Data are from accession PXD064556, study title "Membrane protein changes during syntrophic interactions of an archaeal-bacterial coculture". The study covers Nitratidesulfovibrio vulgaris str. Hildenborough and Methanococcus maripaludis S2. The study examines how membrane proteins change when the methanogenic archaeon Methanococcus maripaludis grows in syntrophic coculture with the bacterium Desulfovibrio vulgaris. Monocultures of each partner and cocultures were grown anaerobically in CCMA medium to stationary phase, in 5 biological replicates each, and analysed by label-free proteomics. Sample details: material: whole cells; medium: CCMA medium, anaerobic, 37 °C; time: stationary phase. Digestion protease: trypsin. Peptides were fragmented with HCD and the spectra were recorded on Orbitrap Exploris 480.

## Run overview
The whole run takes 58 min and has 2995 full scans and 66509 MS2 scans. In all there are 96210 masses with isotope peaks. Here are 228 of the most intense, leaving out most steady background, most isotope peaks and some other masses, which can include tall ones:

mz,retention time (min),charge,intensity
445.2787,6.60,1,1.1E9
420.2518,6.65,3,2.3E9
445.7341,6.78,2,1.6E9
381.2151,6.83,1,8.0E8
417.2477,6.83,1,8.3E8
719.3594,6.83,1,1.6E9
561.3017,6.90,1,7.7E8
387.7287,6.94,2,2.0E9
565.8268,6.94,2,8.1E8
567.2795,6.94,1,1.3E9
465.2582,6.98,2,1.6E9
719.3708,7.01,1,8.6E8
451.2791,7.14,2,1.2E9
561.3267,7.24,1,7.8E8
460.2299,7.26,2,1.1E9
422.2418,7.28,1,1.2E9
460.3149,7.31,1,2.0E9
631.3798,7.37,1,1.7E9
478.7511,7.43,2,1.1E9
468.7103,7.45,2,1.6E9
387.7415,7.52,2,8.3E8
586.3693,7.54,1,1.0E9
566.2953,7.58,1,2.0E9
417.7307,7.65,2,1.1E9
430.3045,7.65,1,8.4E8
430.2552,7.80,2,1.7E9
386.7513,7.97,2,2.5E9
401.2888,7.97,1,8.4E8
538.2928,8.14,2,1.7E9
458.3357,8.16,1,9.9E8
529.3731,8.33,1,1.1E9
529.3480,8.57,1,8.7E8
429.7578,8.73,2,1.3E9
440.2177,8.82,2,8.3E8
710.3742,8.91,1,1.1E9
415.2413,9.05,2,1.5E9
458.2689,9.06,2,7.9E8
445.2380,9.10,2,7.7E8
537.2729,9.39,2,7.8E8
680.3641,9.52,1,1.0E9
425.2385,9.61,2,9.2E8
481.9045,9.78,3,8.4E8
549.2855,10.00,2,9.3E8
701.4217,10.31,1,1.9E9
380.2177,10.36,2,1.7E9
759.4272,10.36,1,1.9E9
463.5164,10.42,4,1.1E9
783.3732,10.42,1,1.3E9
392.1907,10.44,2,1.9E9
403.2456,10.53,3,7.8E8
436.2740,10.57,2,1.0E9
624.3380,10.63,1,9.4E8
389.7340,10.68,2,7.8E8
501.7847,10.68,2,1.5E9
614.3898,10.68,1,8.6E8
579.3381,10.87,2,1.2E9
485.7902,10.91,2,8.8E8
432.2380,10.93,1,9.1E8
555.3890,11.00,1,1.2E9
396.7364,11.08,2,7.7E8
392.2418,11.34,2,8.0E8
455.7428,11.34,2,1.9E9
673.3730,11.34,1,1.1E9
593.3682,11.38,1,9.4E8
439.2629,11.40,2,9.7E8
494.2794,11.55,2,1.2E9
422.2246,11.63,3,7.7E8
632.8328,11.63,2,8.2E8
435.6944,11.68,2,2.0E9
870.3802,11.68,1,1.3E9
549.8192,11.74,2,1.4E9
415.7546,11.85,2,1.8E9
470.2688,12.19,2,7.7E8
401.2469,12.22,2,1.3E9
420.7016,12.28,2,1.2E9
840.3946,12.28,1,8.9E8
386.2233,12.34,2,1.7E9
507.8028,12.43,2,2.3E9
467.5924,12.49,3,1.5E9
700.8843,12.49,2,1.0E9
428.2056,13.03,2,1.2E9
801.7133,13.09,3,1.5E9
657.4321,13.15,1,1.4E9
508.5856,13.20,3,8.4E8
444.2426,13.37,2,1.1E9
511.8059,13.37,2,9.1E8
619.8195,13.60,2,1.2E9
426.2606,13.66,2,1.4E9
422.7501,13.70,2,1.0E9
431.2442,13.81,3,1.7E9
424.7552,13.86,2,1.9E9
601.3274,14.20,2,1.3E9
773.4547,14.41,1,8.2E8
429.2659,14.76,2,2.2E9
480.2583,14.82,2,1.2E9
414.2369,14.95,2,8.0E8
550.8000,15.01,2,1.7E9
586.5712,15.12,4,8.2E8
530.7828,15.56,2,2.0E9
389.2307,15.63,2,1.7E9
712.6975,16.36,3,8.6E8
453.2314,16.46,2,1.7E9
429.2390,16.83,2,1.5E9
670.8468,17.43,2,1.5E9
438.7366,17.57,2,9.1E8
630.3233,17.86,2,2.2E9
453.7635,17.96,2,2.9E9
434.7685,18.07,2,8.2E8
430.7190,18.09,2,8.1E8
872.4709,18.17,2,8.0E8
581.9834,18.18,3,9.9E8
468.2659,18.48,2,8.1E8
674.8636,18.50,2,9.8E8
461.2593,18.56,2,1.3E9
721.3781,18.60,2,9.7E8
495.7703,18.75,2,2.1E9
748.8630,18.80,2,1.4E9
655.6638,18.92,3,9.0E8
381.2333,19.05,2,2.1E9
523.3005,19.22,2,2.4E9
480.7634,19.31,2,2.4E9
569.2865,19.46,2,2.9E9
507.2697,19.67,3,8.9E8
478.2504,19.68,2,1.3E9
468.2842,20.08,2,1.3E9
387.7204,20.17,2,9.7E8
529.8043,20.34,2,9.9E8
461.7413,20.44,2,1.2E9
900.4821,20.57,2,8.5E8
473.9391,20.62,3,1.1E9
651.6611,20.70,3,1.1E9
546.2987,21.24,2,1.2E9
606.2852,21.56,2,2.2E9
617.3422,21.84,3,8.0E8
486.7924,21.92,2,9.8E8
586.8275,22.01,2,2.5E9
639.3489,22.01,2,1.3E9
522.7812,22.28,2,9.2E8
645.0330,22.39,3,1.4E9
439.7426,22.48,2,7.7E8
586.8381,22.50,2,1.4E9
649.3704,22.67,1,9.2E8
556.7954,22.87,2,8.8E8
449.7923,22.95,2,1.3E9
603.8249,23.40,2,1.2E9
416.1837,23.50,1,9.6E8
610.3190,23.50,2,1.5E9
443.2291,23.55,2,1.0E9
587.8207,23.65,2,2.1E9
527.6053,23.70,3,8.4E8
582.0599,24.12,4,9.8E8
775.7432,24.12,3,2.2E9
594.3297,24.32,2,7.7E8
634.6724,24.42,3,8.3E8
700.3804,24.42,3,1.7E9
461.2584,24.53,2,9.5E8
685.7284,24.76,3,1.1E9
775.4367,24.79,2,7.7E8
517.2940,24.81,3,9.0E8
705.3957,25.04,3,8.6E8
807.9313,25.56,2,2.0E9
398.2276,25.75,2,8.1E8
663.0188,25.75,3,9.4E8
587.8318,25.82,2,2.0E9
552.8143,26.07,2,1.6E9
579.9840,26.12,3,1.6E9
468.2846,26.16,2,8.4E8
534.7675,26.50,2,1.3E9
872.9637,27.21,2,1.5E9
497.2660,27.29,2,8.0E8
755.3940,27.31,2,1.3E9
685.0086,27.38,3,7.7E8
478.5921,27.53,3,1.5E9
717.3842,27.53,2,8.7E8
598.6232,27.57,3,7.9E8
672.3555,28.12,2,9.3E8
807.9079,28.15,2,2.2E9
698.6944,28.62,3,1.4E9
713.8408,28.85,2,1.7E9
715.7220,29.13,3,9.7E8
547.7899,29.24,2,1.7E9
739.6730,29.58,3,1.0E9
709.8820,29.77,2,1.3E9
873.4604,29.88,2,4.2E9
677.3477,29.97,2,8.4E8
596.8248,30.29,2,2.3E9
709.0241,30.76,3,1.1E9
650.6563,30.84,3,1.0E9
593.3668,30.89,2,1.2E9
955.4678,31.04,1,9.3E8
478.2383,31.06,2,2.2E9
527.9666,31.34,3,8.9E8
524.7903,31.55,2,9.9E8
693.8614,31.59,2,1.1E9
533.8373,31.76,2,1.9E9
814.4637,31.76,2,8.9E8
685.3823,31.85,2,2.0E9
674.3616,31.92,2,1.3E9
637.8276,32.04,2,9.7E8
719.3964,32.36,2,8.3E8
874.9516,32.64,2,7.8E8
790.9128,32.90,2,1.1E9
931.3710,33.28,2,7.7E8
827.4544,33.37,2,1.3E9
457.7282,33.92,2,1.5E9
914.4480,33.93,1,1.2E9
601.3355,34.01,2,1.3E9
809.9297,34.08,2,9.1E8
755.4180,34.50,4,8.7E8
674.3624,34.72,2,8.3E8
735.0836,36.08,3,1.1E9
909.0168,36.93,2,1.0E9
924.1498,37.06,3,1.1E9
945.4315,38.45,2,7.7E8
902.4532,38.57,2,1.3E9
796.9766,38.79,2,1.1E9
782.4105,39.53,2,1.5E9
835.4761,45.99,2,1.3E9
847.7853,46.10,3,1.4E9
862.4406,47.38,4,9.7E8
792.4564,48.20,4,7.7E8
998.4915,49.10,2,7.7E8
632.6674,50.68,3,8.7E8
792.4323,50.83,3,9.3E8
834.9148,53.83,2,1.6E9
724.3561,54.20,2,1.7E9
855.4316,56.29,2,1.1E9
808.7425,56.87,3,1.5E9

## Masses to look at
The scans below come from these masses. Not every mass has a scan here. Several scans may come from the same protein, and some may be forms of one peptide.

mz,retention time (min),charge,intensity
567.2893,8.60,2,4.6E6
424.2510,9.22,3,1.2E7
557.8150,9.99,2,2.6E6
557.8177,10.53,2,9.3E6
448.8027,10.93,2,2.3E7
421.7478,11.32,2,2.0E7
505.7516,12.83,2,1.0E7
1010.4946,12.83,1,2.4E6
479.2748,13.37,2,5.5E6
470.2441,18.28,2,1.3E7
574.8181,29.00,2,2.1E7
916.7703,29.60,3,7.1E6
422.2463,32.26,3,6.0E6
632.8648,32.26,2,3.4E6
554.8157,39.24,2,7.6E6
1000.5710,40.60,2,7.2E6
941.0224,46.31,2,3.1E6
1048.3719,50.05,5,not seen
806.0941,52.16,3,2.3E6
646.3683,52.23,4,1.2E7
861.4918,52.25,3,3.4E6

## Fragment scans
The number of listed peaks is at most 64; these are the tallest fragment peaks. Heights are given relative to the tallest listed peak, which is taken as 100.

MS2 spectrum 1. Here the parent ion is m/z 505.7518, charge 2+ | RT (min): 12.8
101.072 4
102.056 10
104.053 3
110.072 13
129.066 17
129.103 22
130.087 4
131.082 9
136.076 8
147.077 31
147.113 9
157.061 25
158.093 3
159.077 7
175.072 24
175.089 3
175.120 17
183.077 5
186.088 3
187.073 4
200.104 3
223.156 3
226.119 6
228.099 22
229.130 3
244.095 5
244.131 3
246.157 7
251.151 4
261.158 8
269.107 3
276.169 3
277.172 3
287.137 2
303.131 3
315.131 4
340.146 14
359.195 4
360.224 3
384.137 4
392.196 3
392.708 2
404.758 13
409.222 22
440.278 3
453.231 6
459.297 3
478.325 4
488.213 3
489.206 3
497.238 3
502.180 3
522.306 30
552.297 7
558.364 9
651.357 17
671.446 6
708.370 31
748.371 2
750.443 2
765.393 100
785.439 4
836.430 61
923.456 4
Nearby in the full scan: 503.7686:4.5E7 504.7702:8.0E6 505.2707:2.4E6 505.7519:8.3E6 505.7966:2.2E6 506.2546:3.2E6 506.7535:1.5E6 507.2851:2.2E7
Fragment ions: 175.120: y1; 246.157: y2; 409.222: y3; 522.306: y4; 708.370: y6; 765.393: y7; 836.430: y8; 923.456: y9; 175.072: b2; 303.131: b4; 158.093: y1-NH3; 229.130: y2-NH3; 392.196: y3-NH3; 748.371: y7-NH3; 453.231: y9-H2O++; 157.061: b2-H2O; 228.099: b3-H2O; 147.077: a2; 497.238: parent-NH3++; 101.072: int(AG-CO); 129.066: int(AG); 131.082: int(SA-CO); 159.077: int(SA); 186.088: int(AGG); 187.073: int(GE); 244.095: int(GGE); 315.131: int(AGGE); 102.056: imm(E); 136.076: imm(Y)
Match: SSAGGELYAR
Confidence in the match: 0.99
Other candidates: -
Probable second peptide in the scan: MAHIVVVNK/2 at m/z 505.80, with 147.113: y1; 261.158: y2; 340.146: b3; 360.224: y3; 459.297: y4; 552.297: b5; 558.364: y5; 671.446: y6

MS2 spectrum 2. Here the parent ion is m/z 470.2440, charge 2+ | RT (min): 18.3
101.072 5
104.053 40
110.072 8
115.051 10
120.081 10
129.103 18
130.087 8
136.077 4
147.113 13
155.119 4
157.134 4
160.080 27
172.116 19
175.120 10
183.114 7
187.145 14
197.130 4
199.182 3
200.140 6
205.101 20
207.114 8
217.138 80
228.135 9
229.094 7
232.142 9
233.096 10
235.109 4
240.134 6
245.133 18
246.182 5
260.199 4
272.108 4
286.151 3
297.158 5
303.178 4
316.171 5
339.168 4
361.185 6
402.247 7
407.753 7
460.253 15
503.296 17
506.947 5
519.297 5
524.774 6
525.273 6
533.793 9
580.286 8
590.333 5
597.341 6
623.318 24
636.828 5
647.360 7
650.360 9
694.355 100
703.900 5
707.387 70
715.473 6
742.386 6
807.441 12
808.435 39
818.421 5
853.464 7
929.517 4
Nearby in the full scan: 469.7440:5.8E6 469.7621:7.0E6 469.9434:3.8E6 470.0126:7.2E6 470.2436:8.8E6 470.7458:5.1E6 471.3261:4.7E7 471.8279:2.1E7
Fragment ions: 175.120: y1; 303.178: y2; 402.247: y3; 503.296: y4; 650.360: y5; 707.387: y6; 808.435: y7; 233.096: b2; 286.151: y2-NH3; 272.108: b3-H2O; 205.101: a2; 101.072: imm(Q); 104.053: imm(M); 120.081: imm(F)
Match: MTGFTVQR
Confidence in the match: 0.99
Other candidates: -

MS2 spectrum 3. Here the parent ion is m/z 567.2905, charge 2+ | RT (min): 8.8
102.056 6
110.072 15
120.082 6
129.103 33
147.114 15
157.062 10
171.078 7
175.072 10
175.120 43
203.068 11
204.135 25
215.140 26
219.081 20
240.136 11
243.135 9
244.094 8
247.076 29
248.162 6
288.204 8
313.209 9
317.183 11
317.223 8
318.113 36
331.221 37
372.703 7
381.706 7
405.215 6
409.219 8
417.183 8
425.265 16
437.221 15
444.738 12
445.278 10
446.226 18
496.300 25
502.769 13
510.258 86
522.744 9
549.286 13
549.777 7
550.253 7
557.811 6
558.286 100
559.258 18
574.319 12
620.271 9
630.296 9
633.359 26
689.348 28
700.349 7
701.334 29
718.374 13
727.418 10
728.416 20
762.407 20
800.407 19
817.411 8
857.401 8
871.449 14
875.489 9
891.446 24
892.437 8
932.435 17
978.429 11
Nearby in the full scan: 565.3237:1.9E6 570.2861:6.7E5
Fragment ions: 175.120: y1; 288.204: y2; 425.265: y3; 496.300: y4; 633.359: y5; 317.183: y5++; 762.407: y6; 381.706: y6++; 891.446: y7; 446.226: y7++; 502.769: y8++; 243.135: b2; 372.703: y6-H2O++; 437.221: y7-H2O++; 620.271: b5-H2O; 102.056: a1; 215.140: a2; 558.286: parent-H2O++; 110.072: imm(H)
Match: ELEEHAHLR
Confidence in the match: 0.99
Other candidates: -
Probable second peptide in the scan: SDDQDEGAIGK/2 at m/z 567.75, with 147.114: y1; 203.068: b2; 204.135: y2; 445.278: y5; 574.319: y6; 689.348: y7; 817.411: y8; 932.435: y9

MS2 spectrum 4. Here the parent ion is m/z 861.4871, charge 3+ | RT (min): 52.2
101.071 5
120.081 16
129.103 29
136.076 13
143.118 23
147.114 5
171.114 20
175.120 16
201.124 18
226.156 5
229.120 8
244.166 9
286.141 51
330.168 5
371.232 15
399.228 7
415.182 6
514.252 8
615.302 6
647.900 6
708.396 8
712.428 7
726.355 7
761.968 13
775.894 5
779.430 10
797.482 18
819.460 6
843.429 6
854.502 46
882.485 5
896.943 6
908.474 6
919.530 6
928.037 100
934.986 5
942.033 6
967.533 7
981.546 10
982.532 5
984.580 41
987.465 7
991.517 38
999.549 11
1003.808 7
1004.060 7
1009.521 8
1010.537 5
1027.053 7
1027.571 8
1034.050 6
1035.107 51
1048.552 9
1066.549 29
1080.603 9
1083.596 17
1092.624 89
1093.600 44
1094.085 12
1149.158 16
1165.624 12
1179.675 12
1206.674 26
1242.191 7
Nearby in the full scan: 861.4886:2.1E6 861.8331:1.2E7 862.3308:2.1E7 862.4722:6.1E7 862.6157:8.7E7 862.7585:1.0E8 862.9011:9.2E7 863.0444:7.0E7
Fragment ions: 175.120: y1; 647.900: y12++; 712.428: y13++; 761.968: y14++; 797.482: y15++; 854.502: y16++; 928.037: y17++; 984.580: y18++; 1035.107: y19++; 1092.624: y20++; 1149.158: y21++; 1206.674: y22++; 1242.191: y23++; 171.114: b2; 286.141: b3; 399.228: b4; 514.252: b5; 615.302: b6; 919.530: y17-NH3++; 982.532: b19-NH3++; 143.118: a2; 371.232: a4; 201.124: int(DI-CO); 229.120: int(DI); 330.168: int(IDT); 415.182: int(ADID); 120.081: imm(F)
Match: VADIDTLFNAVEALALARPLKGER
Confidence in the match: 0.99
Other candidates: -
Probable second peptide in the scan: IPLLGQEMVVVKLDTDDDLAIVGTEAYEGVIK/4 at m/z 861.72, with 147.114: y1; 708.396: y6; 779.430: y7; 882.485: b8; 908.474: y8; 981.546: b9; 1009.521: y9; 1066.549: y10; 1165.624: y11

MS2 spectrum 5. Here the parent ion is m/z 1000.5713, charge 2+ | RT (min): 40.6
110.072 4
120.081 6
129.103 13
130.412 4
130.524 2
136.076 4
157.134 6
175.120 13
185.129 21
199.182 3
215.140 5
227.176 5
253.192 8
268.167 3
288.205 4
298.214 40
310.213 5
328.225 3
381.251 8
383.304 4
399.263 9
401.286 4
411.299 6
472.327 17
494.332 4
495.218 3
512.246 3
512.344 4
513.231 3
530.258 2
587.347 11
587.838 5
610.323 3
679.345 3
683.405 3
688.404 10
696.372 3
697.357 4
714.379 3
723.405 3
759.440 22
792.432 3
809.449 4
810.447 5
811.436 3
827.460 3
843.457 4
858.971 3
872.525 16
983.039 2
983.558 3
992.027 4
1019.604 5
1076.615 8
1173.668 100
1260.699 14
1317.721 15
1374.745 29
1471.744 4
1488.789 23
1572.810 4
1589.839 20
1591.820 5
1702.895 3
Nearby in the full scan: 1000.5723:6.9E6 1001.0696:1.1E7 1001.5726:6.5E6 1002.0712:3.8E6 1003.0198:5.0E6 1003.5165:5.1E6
Fragment ions: 175.120: y1; 288.205: y2; 401.286: y3; 472.327: y4; 688.404: y6; 759.440: y7; 872.525: y8; 1076.615: y10; 1173.668: y11; 1260.699: y12; 1317.721: y13; 1374.745: y14; 1488.789: y15; 1589.839: y16; 185.129: b2; 298.214: b3; 411.299: b4; 512.344: b5; 683.405: b7; 827.460: b9; 1572.810: y16-NH3; 843.457: y17-NH3++; 494.332: b5-H2O; 723.405: b8-NH3; 809.449: b9-H2O; 810.447: b9-NH3; 157.134: a2; 383.304: a4; 199.182: int(IL-CO); 215.140: int(LT); 227.176: int(IL); 310.213: int(ILT-H2O); 328.225: int(ILT); 399.263: int(AILT); 120.081: imm(F)
Match: LAILTNGGSPGFIATDALIR
Confidence in the match: 0.99
Other candidates: -

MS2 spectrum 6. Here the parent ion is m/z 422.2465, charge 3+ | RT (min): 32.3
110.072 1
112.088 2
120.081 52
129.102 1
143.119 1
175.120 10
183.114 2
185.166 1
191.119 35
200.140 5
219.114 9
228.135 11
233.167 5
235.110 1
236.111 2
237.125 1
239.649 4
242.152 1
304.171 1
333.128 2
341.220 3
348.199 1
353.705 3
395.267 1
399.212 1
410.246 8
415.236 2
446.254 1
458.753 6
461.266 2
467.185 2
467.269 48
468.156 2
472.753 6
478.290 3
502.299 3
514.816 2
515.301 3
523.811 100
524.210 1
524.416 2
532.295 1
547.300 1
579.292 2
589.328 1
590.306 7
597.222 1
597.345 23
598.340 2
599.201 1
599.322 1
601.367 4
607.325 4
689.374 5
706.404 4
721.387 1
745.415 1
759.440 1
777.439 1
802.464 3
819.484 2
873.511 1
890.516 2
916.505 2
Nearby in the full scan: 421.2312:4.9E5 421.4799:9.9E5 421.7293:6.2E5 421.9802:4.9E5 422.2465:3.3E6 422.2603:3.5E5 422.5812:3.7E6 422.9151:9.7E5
Fragment ions: 175.120: y1; 478.290: y3; 239.649: y3++; 304.171: y4++; 706.404: y5; 353.705: y5++; 819.484: y6; 410.246: y6++; 467.269: y7++; 523.811: y8++; 597.345: y9++; 219.114: b2; 461.266: y3-NH3; 589.328: y4-H2O; 590.306: y4-NH3; 689.374: y5-NH3; 802.464: y6-NH3; 458.753: y7-NH3++; 515.301: y8-NH3++; 916.505: b8-H2O; 191.119: a2; 200.140: int(LN-CO); 228.135: int(LN); 341.220: int(LNL); 112.088: imm(R-NH3); 120.081: imm(F)
Match: AFLNLVEFRR
Confidence in the match: 0.99
Other candidates: -

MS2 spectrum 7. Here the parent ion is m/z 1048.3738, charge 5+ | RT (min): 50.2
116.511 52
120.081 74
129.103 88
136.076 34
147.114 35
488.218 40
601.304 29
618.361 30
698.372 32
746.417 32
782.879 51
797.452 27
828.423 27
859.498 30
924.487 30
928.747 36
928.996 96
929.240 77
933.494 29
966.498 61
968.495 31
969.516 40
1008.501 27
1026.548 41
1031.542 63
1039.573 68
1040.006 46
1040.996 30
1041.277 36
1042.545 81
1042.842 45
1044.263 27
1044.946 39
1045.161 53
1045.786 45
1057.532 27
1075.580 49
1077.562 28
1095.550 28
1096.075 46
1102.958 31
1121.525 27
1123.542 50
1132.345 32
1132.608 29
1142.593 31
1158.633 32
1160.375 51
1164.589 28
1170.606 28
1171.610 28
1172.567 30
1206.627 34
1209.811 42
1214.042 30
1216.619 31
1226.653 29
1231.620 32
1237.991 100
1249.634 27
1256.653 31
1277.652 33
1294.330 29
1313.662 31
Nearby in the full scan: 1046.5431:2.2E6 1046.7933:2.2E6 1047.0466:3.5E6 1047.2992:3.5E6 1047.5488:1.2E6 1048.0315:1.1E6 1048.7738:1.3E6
Fragment ions: no assignments
Match: unassigned

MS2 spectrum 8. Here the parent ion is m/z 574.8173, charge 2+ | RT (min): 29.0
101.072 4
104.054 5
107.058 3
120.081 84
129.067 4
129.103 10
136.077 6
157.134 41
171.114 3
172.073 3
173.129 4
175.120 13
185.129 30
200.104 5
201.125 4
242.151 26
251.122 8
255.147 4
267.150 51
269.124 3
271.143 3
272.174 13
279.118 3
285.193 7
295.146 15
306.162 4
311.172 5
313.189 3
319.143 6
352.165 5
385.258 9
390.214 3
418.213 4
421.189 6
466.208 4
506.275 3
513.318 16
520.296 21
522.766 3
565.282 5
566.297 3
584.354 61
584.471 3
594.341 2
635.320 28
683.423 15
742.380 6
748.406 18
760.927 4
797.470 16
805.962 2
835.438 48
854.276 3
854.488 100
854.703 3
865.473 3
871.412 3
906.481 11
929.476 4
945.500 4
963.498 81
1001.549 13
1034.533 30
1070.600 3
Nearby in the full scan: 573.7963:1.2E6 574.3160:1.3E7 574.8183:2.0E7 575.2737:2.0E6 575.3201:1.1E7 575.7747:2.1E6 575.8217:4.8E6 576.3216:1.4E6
Fragment ions: 175.120: y1; 272.174: y2; 385.258: y3; 513.318: y4; 584.354: y5; 683.423: y6; 797.470: y7; 854.488: y8; 1001.549: y9; 295.146: b2; 352.165: b3; 466.208: b4; 565.282: b5; 255.147: y2-NH3; 267.150: a2; 566.297: parent-NH3++; 171.114: int(VA); 172.073: int(GN); 200.104: int(AQ); 242.151: int(QL); 271.143: int(GNV); 313.189: int(AQL); 319.143: int(FGN); 418.213: int(FGNV); 101.072: imm(Q); 120.081: imm(F)
Match: FFGNVAQLPR
Confidence in the match: 0.99
Other candidates: -

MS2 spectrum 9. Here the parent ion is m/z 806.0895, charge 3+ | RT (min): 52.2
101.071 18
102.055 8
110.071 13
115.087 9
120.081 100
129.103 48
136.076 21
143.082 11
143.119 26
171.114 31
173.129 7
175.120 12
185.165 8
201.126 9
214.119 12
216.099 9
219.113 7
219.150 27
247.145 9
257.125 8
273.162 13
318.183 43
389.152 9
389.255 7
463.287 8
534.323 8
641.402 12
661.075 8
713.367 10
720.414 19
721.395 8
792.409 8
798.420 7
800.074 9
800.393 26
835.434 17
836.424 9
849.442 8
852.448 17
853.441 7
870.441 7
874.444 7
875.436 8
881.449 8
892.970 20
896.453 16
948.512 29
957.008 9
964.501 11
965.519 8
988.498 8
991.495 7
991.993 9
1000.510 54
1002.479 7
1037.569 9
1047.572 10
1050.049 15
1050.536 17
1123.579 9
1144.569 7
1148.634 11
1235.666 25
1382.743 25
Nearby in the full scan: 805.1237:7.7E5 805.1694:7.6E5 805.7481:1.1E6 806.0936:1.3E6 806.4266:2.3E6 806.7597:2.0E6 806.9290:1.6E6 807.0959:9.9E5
Fragment ions: 463.287: y4; 534.323: y5; 720.414: y6; 835.434: y7; 948.512: y8; 1047.572: y9; 1148.634: y10; 1235.666: y11; 1382.743: y12; 849.442: y15++; 892.970: y16++; 1000.510: y18++; 1050.049: y19++; 1123.579: y20++; 171.114: b2; 318.183: b3; 129.103: y1-H2O; 991.495: y18-H2O++; 991.993: y18-NH3++; 143.119: a2; 800.074: parent-H2O+++; 173.129: int(SL-CO); 201.126: int(SL); 216.099: int(SQ); 219.113: int(AF); 219.150: int(FV-CO); 247.145: int(FV); 101.071: imm(Q); 120.081: imm(F)
Match: VAFVSQSDSLFSTVLDWATSKK
Confidence in the match: 0.99
Other candidates: -

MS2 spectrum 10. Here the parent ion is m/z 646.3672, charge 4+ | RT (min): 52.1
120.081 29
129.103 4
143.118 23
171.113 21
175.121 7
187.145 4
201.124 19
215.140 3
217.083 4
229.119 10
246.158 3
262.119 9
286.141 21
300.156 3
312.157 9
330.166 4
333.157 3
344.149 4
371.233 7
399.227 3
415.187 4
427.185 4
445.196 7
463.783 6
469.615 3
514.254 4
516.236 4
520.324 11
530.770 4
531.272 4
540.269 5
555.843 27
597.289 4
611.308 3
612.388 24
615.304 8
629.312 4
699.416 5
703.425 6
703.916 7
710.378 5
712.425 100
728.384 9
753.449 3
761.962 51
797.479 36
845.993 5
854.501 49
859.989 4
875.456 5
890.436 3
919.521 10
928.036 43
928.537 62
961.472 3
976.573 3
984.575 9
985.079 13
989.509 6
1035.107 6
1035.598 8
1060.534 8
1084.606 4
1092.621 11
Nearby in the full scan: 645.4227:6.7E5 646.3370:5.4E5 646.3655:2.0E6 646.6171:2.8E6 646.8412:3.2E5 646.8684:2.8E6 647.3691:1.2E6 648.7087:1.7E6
Same neutral mass as scan 4, at another charge and at about the same time. Recurring here: that scan's y13++, y14++, y15++, y16++, y17++, y18++, y19++ and y20++.
Fragment ions: 175.121: y1; 699.416: y6; 463.783: y8++; 520.324: y9++; 555.843: y10++; 612.388: y11++; 712.425: y13++; 761.962: y14++; 797.479: y15++; 854.501: y16++; 928.036: y17++; 984.575: y18++; 1035.107: y19++; 1092.621: y20++; 171.113: b2; 286.141: b3; 399.227: b4; 514.254: b5; 615.304: b6; 728.384: b7; 875.456: b8; 989.509: b9; 1060.534: b10; 703.425: y13-H2O++; 703.916: y13-NH3++; 753.449: y14-NH3++; 845.993: y16-NH3++; 919.521: y17-NH3++; 597.289: b6-H2O; 710.378: b7-H2O; 143.118: a2; 371.233: a4; 187.145: int(TL-CO); 201.124: int(DI-CO); 215.140: int(TL); 217.083: int(DT); 229.119: int(DI); 262.119: int(FN); 300.156: int(ADI); 312.157: int(IDT-H2O); 330.166: int(IDT); 333.157: int(FNA); 344.149: int(DID); 415.187: int(ADID); 445.196: int(DIDT); 120.081: imm(F); 928.537: y17++ iso1; 985.079: y18++ iso1
Match: VADIDTLFNAVEALALARPLKGER
Confidence in the match: 0.99
Other candidates: -

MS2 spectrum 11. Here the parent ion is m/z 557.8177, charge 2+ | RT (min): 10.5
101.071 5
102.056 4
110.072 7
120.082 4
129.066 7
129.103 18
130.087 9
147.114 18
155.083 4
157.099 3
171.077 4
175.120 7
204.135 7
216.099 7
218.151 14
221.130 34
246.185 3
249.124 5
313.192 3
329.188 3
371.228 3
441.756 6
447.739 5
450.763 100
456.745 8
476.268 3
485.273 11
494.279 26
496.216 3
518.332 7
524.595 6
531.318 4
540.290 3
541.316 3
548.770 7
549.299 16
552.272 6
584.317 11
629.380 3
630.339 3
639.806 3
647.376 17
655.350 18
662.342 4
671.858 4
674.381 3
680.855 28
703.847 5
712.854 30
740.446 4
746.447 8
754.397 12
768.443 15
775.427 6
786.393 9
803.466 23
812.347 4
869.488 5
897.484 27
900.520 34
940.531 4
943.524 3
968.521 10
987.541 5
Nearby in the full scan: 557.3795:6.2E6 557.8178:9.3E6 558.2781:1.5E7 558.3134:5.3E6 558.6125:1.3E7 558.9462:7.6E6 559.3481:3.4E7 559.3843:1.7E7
Fragment ions: 147.114: y1; 218.151: y2; 531.318: y5; 584.317: b5; 655.350: b6; 768.443: b7; 897.484: b8; 968.521: b9; 129.103: y1-H2O; 130.087: y1-NH3; 329.188: y3-H2O; 740.446: a7; 869.488: a8; 940.531: a9; 549.299: parent-NH3++; 102.056: imm(E)
Match: RVVNDALEAK
Confidence in the match: 0.99
Other candidates: -

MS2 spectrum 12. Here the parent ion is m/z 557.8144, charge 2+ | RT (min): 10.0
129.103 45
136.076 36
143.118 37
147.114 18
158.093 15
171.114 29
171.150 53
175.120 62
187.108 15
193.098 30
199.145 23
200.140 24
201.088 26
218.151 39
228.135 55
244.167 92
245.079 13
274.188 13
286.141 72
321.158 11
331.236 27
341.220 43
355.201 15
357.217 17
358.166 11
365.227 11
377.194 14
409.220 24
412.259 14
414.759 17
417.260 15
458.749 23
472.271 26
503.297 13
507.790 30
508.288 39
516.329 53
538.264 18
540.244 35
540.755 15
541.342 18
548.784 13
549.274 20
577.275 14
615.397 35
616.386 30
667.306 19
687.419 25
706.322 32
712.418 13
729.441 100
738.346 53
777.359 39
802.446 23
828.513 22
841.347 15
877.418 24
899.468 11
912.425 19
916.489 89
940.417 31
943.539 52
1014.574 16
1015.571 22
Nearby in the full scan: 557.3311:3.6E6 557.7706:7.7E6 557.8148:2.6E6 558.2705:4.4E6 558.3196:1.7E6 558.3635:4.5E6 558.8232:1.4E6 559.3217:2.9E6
Fragment ions: 175.120: y1; 503.297: y4; 616.386: y5; 687.419: y6; 802.446: y7; 916.489: y8; 458.749: y8++; 508.288: y9++; 199.145: b2; 158.093: y1-NH3; 899.468: y8-NH3; 171.150: a2
Match: VVNDALEAKR
Confidence in the match: 0.90
Other candidates: -
Probable second peptide in the scan: VADVNVVNRK/2 at m/z 557.33, with 147.114: y1; 171.114: b2; 286.141: b3; 417.260: y3; 516.329: y4; 615.397: y5; 729.441: y6; 828.513: y7; 943.539: y8; 1014.574: y9

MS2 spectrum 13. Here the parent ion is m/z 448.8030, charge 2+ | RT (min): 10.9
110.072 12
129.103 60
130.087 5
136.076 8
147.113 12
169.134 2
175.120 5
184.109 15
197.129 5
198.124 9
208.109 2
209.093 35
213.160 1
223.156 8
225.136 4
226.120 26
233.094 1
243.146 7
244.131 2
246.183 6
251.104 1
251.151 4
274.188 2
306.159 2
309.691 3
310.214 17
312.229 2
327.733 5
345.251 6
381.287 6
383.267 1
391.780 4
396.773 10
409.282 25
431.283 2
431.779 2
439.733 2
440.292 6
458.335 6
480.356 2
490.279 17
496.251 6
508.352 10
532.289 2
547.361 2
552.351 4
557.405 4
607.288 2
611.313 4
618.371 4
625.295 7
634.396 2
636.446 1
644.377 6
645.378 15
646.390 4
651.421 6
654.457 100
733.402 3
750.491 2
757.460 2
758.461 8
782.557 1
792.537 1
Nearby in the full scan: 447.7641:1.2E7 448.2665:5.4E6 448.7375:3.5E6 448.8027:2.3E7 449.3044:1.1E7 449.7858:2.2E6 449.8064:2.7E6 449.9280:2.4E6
Fragment ions: 147.113: y1; 246.183: y2; 345.251: y3; 458.335: y4; 557.405: y5; 654.457: y6; 327.733: y6++; 782.557: y7; 391.780: y7++; 243.146: b2; 552.351: b5; 651.421: b6; 750.491: b7; 129.103: y1-H2O; 130.087: y1-NH3; 383.267: y7-NH3++; 225.136: b2-H2O; 226.120: b2-NH3; 634.396: b6-NH3; 440.292: parent-NH3++; 310.214: int(PVL); 312.229: int(VLV); 409.282: int(PVLV); 508.352: int(PVLVV)
Match: NKPVLVVK
Confidence in the match: 0.99
Other candidates: -

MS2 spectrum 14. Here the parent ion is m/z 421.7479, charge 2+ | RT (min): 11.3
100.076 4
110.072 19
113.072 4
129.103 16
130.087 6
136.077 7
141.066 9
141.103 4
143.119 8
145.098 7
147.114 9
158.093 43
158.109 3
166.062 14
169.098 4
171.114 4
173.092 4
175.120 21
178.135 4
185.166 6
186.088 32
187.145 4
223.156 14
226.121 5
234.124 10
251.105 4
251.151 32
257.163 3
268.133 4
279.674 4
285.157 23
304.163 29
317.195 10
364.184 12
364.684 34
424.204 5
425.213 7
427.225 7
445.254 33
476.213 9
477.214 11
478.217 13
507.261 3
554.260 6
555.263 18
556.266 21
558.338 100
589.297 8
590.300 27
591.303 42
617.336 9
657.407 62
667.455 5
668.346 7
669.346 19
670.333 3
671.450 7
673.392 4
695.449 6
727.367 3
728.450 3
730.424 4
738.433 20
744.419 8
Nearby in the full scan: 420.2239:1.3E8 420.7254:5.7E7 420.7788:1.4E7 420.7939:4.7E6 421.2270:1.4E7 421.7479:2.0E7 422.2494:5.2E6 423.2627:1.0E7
Fragment ions: 175.120: y1; 317.195: y3; 445.254: y4; 558.338: y5; 279.674: y5++; 657.407: y6; 728.450: y7; 186.088: b2; 285.157: b3; 268.133: b3-NH3; 158.093: a2; 257.163: a3
Match: NAVLQAAR
Confidence in the match: 0.99
Other candidates: -

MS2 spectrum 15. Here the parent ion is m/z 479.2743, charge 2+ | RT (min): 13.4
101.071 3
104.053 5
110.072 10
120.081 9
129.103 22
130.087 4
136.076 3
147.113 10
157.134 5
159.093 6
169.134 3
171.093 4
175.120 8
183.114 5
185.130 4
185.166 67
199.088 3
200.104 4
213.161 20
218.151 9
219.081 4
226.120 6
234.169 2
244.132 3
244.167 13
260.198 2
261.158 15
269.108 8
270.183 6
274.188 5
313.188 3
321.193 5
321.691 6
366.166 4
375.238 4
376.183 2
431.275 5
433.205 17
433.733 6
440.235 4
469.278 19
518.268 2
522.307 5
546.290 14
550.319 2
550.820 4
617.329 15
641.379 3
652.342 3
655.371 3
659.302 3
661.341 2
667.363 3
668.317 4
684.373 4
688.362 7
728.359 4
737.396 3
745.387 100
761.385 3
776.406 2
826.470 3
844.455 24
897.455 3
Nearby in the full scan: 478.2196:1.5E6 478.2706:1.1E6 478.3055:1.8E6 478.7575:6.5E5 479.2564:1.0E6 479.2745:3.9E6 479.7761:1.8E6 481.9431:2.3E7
Fragment ions: 147.113: y1; 261.158: y2; 376.183: y3; 433.205: y4; 546.290: y5; 617.329: y6; 688.362: y7; 745.387: y8; 844.455: y9; 213.161: b2; 270.183: b3; 129.103: y1-H2O; 130.087: y1-NH3; 244.132: y2-NH3; 728.359: y8-NH3; 185.166: a2; 157.134: int(AL-CO); 185.130: int(AL); 200.104: int(GAA); 313.188: int(GAAL)
Match: IVGAALGDNK
Confidence in the match: 0.99
Other candidates: -

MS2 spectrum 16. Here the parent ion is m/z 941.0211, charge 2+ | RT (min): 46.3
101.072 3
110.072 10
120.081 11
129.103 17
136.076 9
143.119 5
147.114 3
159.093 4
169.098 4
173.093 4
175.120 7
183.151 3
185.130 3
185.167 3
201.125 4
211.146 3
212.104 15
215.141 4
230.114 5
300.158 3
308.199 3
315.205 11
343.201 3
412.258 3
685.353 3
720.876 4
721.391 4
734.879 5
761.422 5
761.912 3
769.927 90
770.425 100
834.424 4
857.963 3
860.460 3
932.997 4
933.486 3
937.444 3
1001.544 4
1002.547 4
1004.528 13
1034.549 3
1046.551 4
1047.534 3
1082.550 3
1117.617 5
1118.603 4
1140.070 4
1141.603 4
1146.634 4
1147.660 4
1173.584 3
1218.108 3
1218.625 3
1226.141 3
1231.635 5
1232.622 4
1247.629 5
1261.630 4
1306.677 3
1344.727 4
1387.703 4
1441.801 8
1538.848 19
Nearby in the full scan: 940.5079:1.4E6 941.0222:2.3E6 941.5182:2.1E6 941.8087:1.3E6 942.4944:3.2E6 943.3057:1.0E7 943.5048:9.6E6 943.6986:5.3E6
Fragment ions: 175.120: y1; 834.424: y7; 1004.528: y9; 1117.617: y10; 1231.635: y11; 1344.727: y12; 1441.801: y13; 721.391: y13++; 1538.848: y14; 769.927: y14++; 173.093: b2; 230.114: b3; 343.201: b4; 761.422: y14-NH3++; 212.104: b3-H2O; 315.205: a4; 308.199: int(LPP); 101.072: imm(Q); 770.425: y14++ iso1
Match: ATGLPPLNLGLAQELMSR
Confidence in the match: 0.99
Other candidates: -

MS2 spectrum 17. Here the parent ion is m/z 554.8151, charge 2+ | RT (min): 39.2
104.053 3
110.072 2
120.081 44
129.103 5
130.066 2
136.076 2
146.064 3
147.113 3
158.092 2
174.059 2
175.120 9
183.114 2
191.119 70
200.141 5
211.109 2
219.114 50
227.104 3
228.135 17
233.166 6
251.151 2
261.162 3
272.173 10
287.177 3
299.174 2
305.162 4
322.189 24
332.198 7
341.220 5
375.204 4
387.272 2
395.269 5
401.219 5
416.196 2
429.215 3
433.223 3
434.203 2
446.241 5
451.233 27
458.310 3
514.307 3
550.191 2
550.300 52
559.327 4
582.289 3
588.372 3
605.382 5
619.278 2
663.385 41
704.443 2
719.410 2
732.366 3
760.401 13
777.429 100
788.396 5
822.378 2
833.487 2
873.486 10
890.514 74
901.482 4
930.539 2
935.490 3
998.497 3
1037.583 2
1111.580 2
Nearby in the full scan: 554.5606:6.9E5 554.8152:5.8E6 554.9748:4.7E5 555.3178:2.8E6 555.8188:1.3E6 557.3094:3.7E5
Relative to scan 6, this peptide measures about 156.10 Da lighter. Recurring here: scan 6's b2 and y1. Shifted by that mass: scan 6's y3 to 322.189 (y2 here), y5 to 550.300 (y4 here), y6 to 663.385 (y5 here).
Fragment ions: 175.120: y1; 322.189: y2; 451.233: y3; 550.300: y4; 663.385: y5; 777.429: y6; 890.514: y7; 1037.583: y8; 219.114: b2; 332.198: b3; 446.241: b4; 559.327: b5; 158.092: y1-NH3; 305.162: y2-NH3; 433.223: y3-H2O; 434.203: y3-NH3; 760.401: y6-NH3; 873.486: y7-NH3; 429.215: b4-NH3; 191.119: a2; 200.141: int(LN-CO); 228.135: int(LN); 233.166: int(FL-CO); 261.162: int(FL); 341.220: int(LNL); 375.204: int(FLN); 120.081: imm(F)
Match: AFLNLVEFR
Confidence in the match: 0.99
Other candidates: -

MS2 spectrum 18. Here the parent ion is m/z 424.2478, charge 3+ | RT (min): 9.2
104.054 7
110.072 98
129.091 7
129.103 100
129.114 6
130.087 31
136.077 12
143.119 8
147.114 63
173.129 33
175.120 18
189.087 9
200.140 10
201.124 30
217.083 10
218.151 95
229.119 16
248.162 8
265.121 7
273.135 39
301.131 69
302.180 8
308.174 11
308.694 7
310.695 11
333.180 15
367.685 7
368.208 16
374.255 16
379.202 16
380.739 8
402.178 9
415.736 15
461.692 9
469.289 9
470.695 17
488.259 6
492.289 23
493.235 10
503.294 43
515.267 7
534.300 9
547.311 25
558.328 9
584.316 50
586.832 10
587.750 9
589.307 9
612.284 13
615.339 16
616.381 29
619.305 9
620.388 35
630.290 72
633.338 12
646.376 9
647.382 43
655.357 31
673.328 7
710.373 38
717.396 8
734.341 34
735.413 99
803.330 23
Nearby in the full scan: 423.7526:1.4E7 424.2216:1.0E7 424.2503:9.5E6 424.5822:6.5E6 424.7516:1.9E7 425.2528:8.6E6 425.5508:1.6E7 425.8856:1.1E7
Against scan 11, this peptide measures about 156.10 Da heavier. Shared peaks include scan 11's b5 and b6. Shifted by that mass: that scan's y2 to 374.255 (y3 here).
Fragment ions: 175.120: y1; 374.255: y3; 503.294: y4; 616.381: y5; 308.694: y5++; 469.289: b4; 584.316: b5; 655.357: b6; 129.114: a1
Match: RVVNDALEAKR
Confidence in the match: 0.90
Other candidates: -
Probable second peptide in the scan: HYTIDAK/2 at m/z 424.22, with 147.114: y1; 218.151: y2; 301.131: b2; 333.180: y3; 402.178: b3; 515.267: b4; 547.311: y5; 630.290: b5; 710.373: y6

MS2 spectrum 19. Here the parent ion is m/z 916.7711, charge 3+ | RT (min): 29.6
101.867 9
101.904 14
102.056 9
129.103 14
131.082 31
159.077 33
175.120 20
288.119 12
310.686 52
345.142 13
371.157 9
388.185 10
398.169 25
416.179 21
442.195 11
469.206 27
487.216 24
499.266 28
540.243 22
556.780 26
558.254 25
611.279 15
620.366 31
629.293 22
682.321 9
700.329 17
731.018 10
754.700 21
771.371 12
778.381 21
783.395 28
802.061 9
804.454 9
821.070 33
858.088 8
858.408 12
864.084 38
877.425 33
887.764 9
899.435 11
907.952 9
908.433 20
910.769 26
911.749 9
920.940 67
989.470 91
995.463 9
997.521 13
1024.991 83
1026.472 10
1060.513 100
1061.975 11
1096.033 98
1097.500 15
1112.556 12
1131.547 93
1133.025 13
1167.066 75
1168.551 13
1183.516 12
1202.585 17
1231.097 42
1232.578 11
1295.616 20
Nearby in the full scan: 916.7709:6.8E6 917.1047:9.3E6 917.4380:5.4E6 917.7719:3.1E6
Fragment ions: 175.120: y1; 620.366: y5; 310.686: y5++; 997.521: y8; 499.266: y8++; 1112.556: y9; 556.780: y9++; 783.395: y14++; 877.425: y16++; 920.940: y17++; 989.470: y18++; 1024.991: y19++; 1060.513: y20++; 1096.033: y21++; 1131.547: y22++; 1167.066: y23++; 1202.585: y24++; 1231.097: y25++; 821.070: y25+++; 1295.616: y26++; 864.084: y26+++; 887.764: y27+++; 159.077: b2; 288.119: b3; 345.142: b4; 416.179: b5; 487.216: b6; 558.254: b7; 629.293: b8; 700.329: b9; 771.371: b10; 908.433: b11; 995.463: b12; 1183.516: b14; 398.169: b5-H2O; 469.206: b6-H2O; 540.243: b7-H2O; 611.279: b8-H2O; 682.321: b9-H2O; 131.082: a2; 388.185: a5; 910.769: parent-H2O+++; 102.056: imm(E)
Match: SAEGAAAAAAHSGMPLGADDVYDAAFRR
Confidence in the match: 0.99
Other candidates: -

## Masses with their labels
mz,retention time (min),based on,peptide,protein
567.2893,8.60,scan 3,ELEEHAHLR,"Acetyltransferase, GNAT family (Q726Y6)"
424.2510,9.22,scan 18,RVVNDALEAKR,"Acetyltransferase, GNAT family (Q726Y6)"
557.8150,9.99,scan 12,VVNDALEAKR,"Acetyltransferase, GNAT family (Q726Y6)"
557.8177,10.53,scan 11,RVVNDALEAK,"Acetyltransferase, GNAT family (Q726Y6)"
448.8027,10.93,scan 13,NKPVLVVK,"Acetyltransferase, GNAT family (Q726Y6)"
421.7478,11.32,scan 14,NAVLQAAR,"Acetyltransferase, GNAT family (Q726Y6)"
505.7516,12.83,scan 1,SSAGGELYAR,"Acetyltransferase, GNAT family (Q726Y6)"
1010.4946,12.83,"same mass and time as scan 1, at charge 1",SSAGGELYAR,"Acetyltransferase, GNAT family (Q726Y6)"
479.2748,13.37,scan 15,IVGAALGDNK,"Acetyltransferase, GNAT family (Q726Y6)"
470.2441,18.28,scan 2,MTGFTVQR,"Acetyltransferase, GNAT family (Q726Y6)"
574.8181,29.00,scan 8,FFGNVAQLPR,"Acetyltransferase, GNAT family (Q726Y6)"
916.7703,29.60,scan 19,SAEGAAAAAAHSGMPLGADDVYDAAFRR,"Acetyltransferase, GNAT family (Q726Y6)"
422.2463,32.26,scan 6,AFLNLVEFRR,"Acetyltransferase, GNAT family (Q726Y6)"
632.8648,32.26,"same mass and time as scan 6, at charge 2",AFLNLVEFRR,"Acetyltransferase, GNAT family (Q726Y6)"
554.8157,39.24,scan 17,AFLNLVEFR,"Acetyltransferase, GNAT family (Q726Y6)"
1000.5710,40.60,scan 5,LAILTNGGSPGFIATDALIR,"Acetyltransferase, GNAT family (Q726Y6)"
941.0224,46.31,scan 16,ATGLPPLNLGLAQELMSR,"Acetyltransferase, GNAT family (Q726Y6)"
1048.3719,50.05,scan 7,no label,-
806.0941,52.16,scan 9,VAFVSQSDSLFSTVLDWATSKK,"Acetyltransferase, GNAT family (Q726Y6)"
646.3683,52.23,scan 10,VADIDTLFNAVEALALARPLKGER,"Acetyltransferase, GNAT family (Q726Y6)"
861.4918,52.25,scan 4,VADIDTLFNAVEALALARPLKGER,"Acetyltransferase, GNAT family (Q726Y6)"

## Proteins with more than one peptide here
- Scans 1, 2, 3, 4, 5, 6, 8, 9, 10, 11, 12, 13, 14, 15, 16, 17, 18 and 19: 17 peptides of Acetyltransferase, GNAT family (DVU_2970, Q726Y6, Nitratidesulfovibrio vulgaris). These scans cover residues 117-124, 159-180, 236-243, 247-274, 280-323, 357-366, 444-453, 478-488, 578-585, 625-642, 717-725, 759-768 and 848-857 of its 898 residues.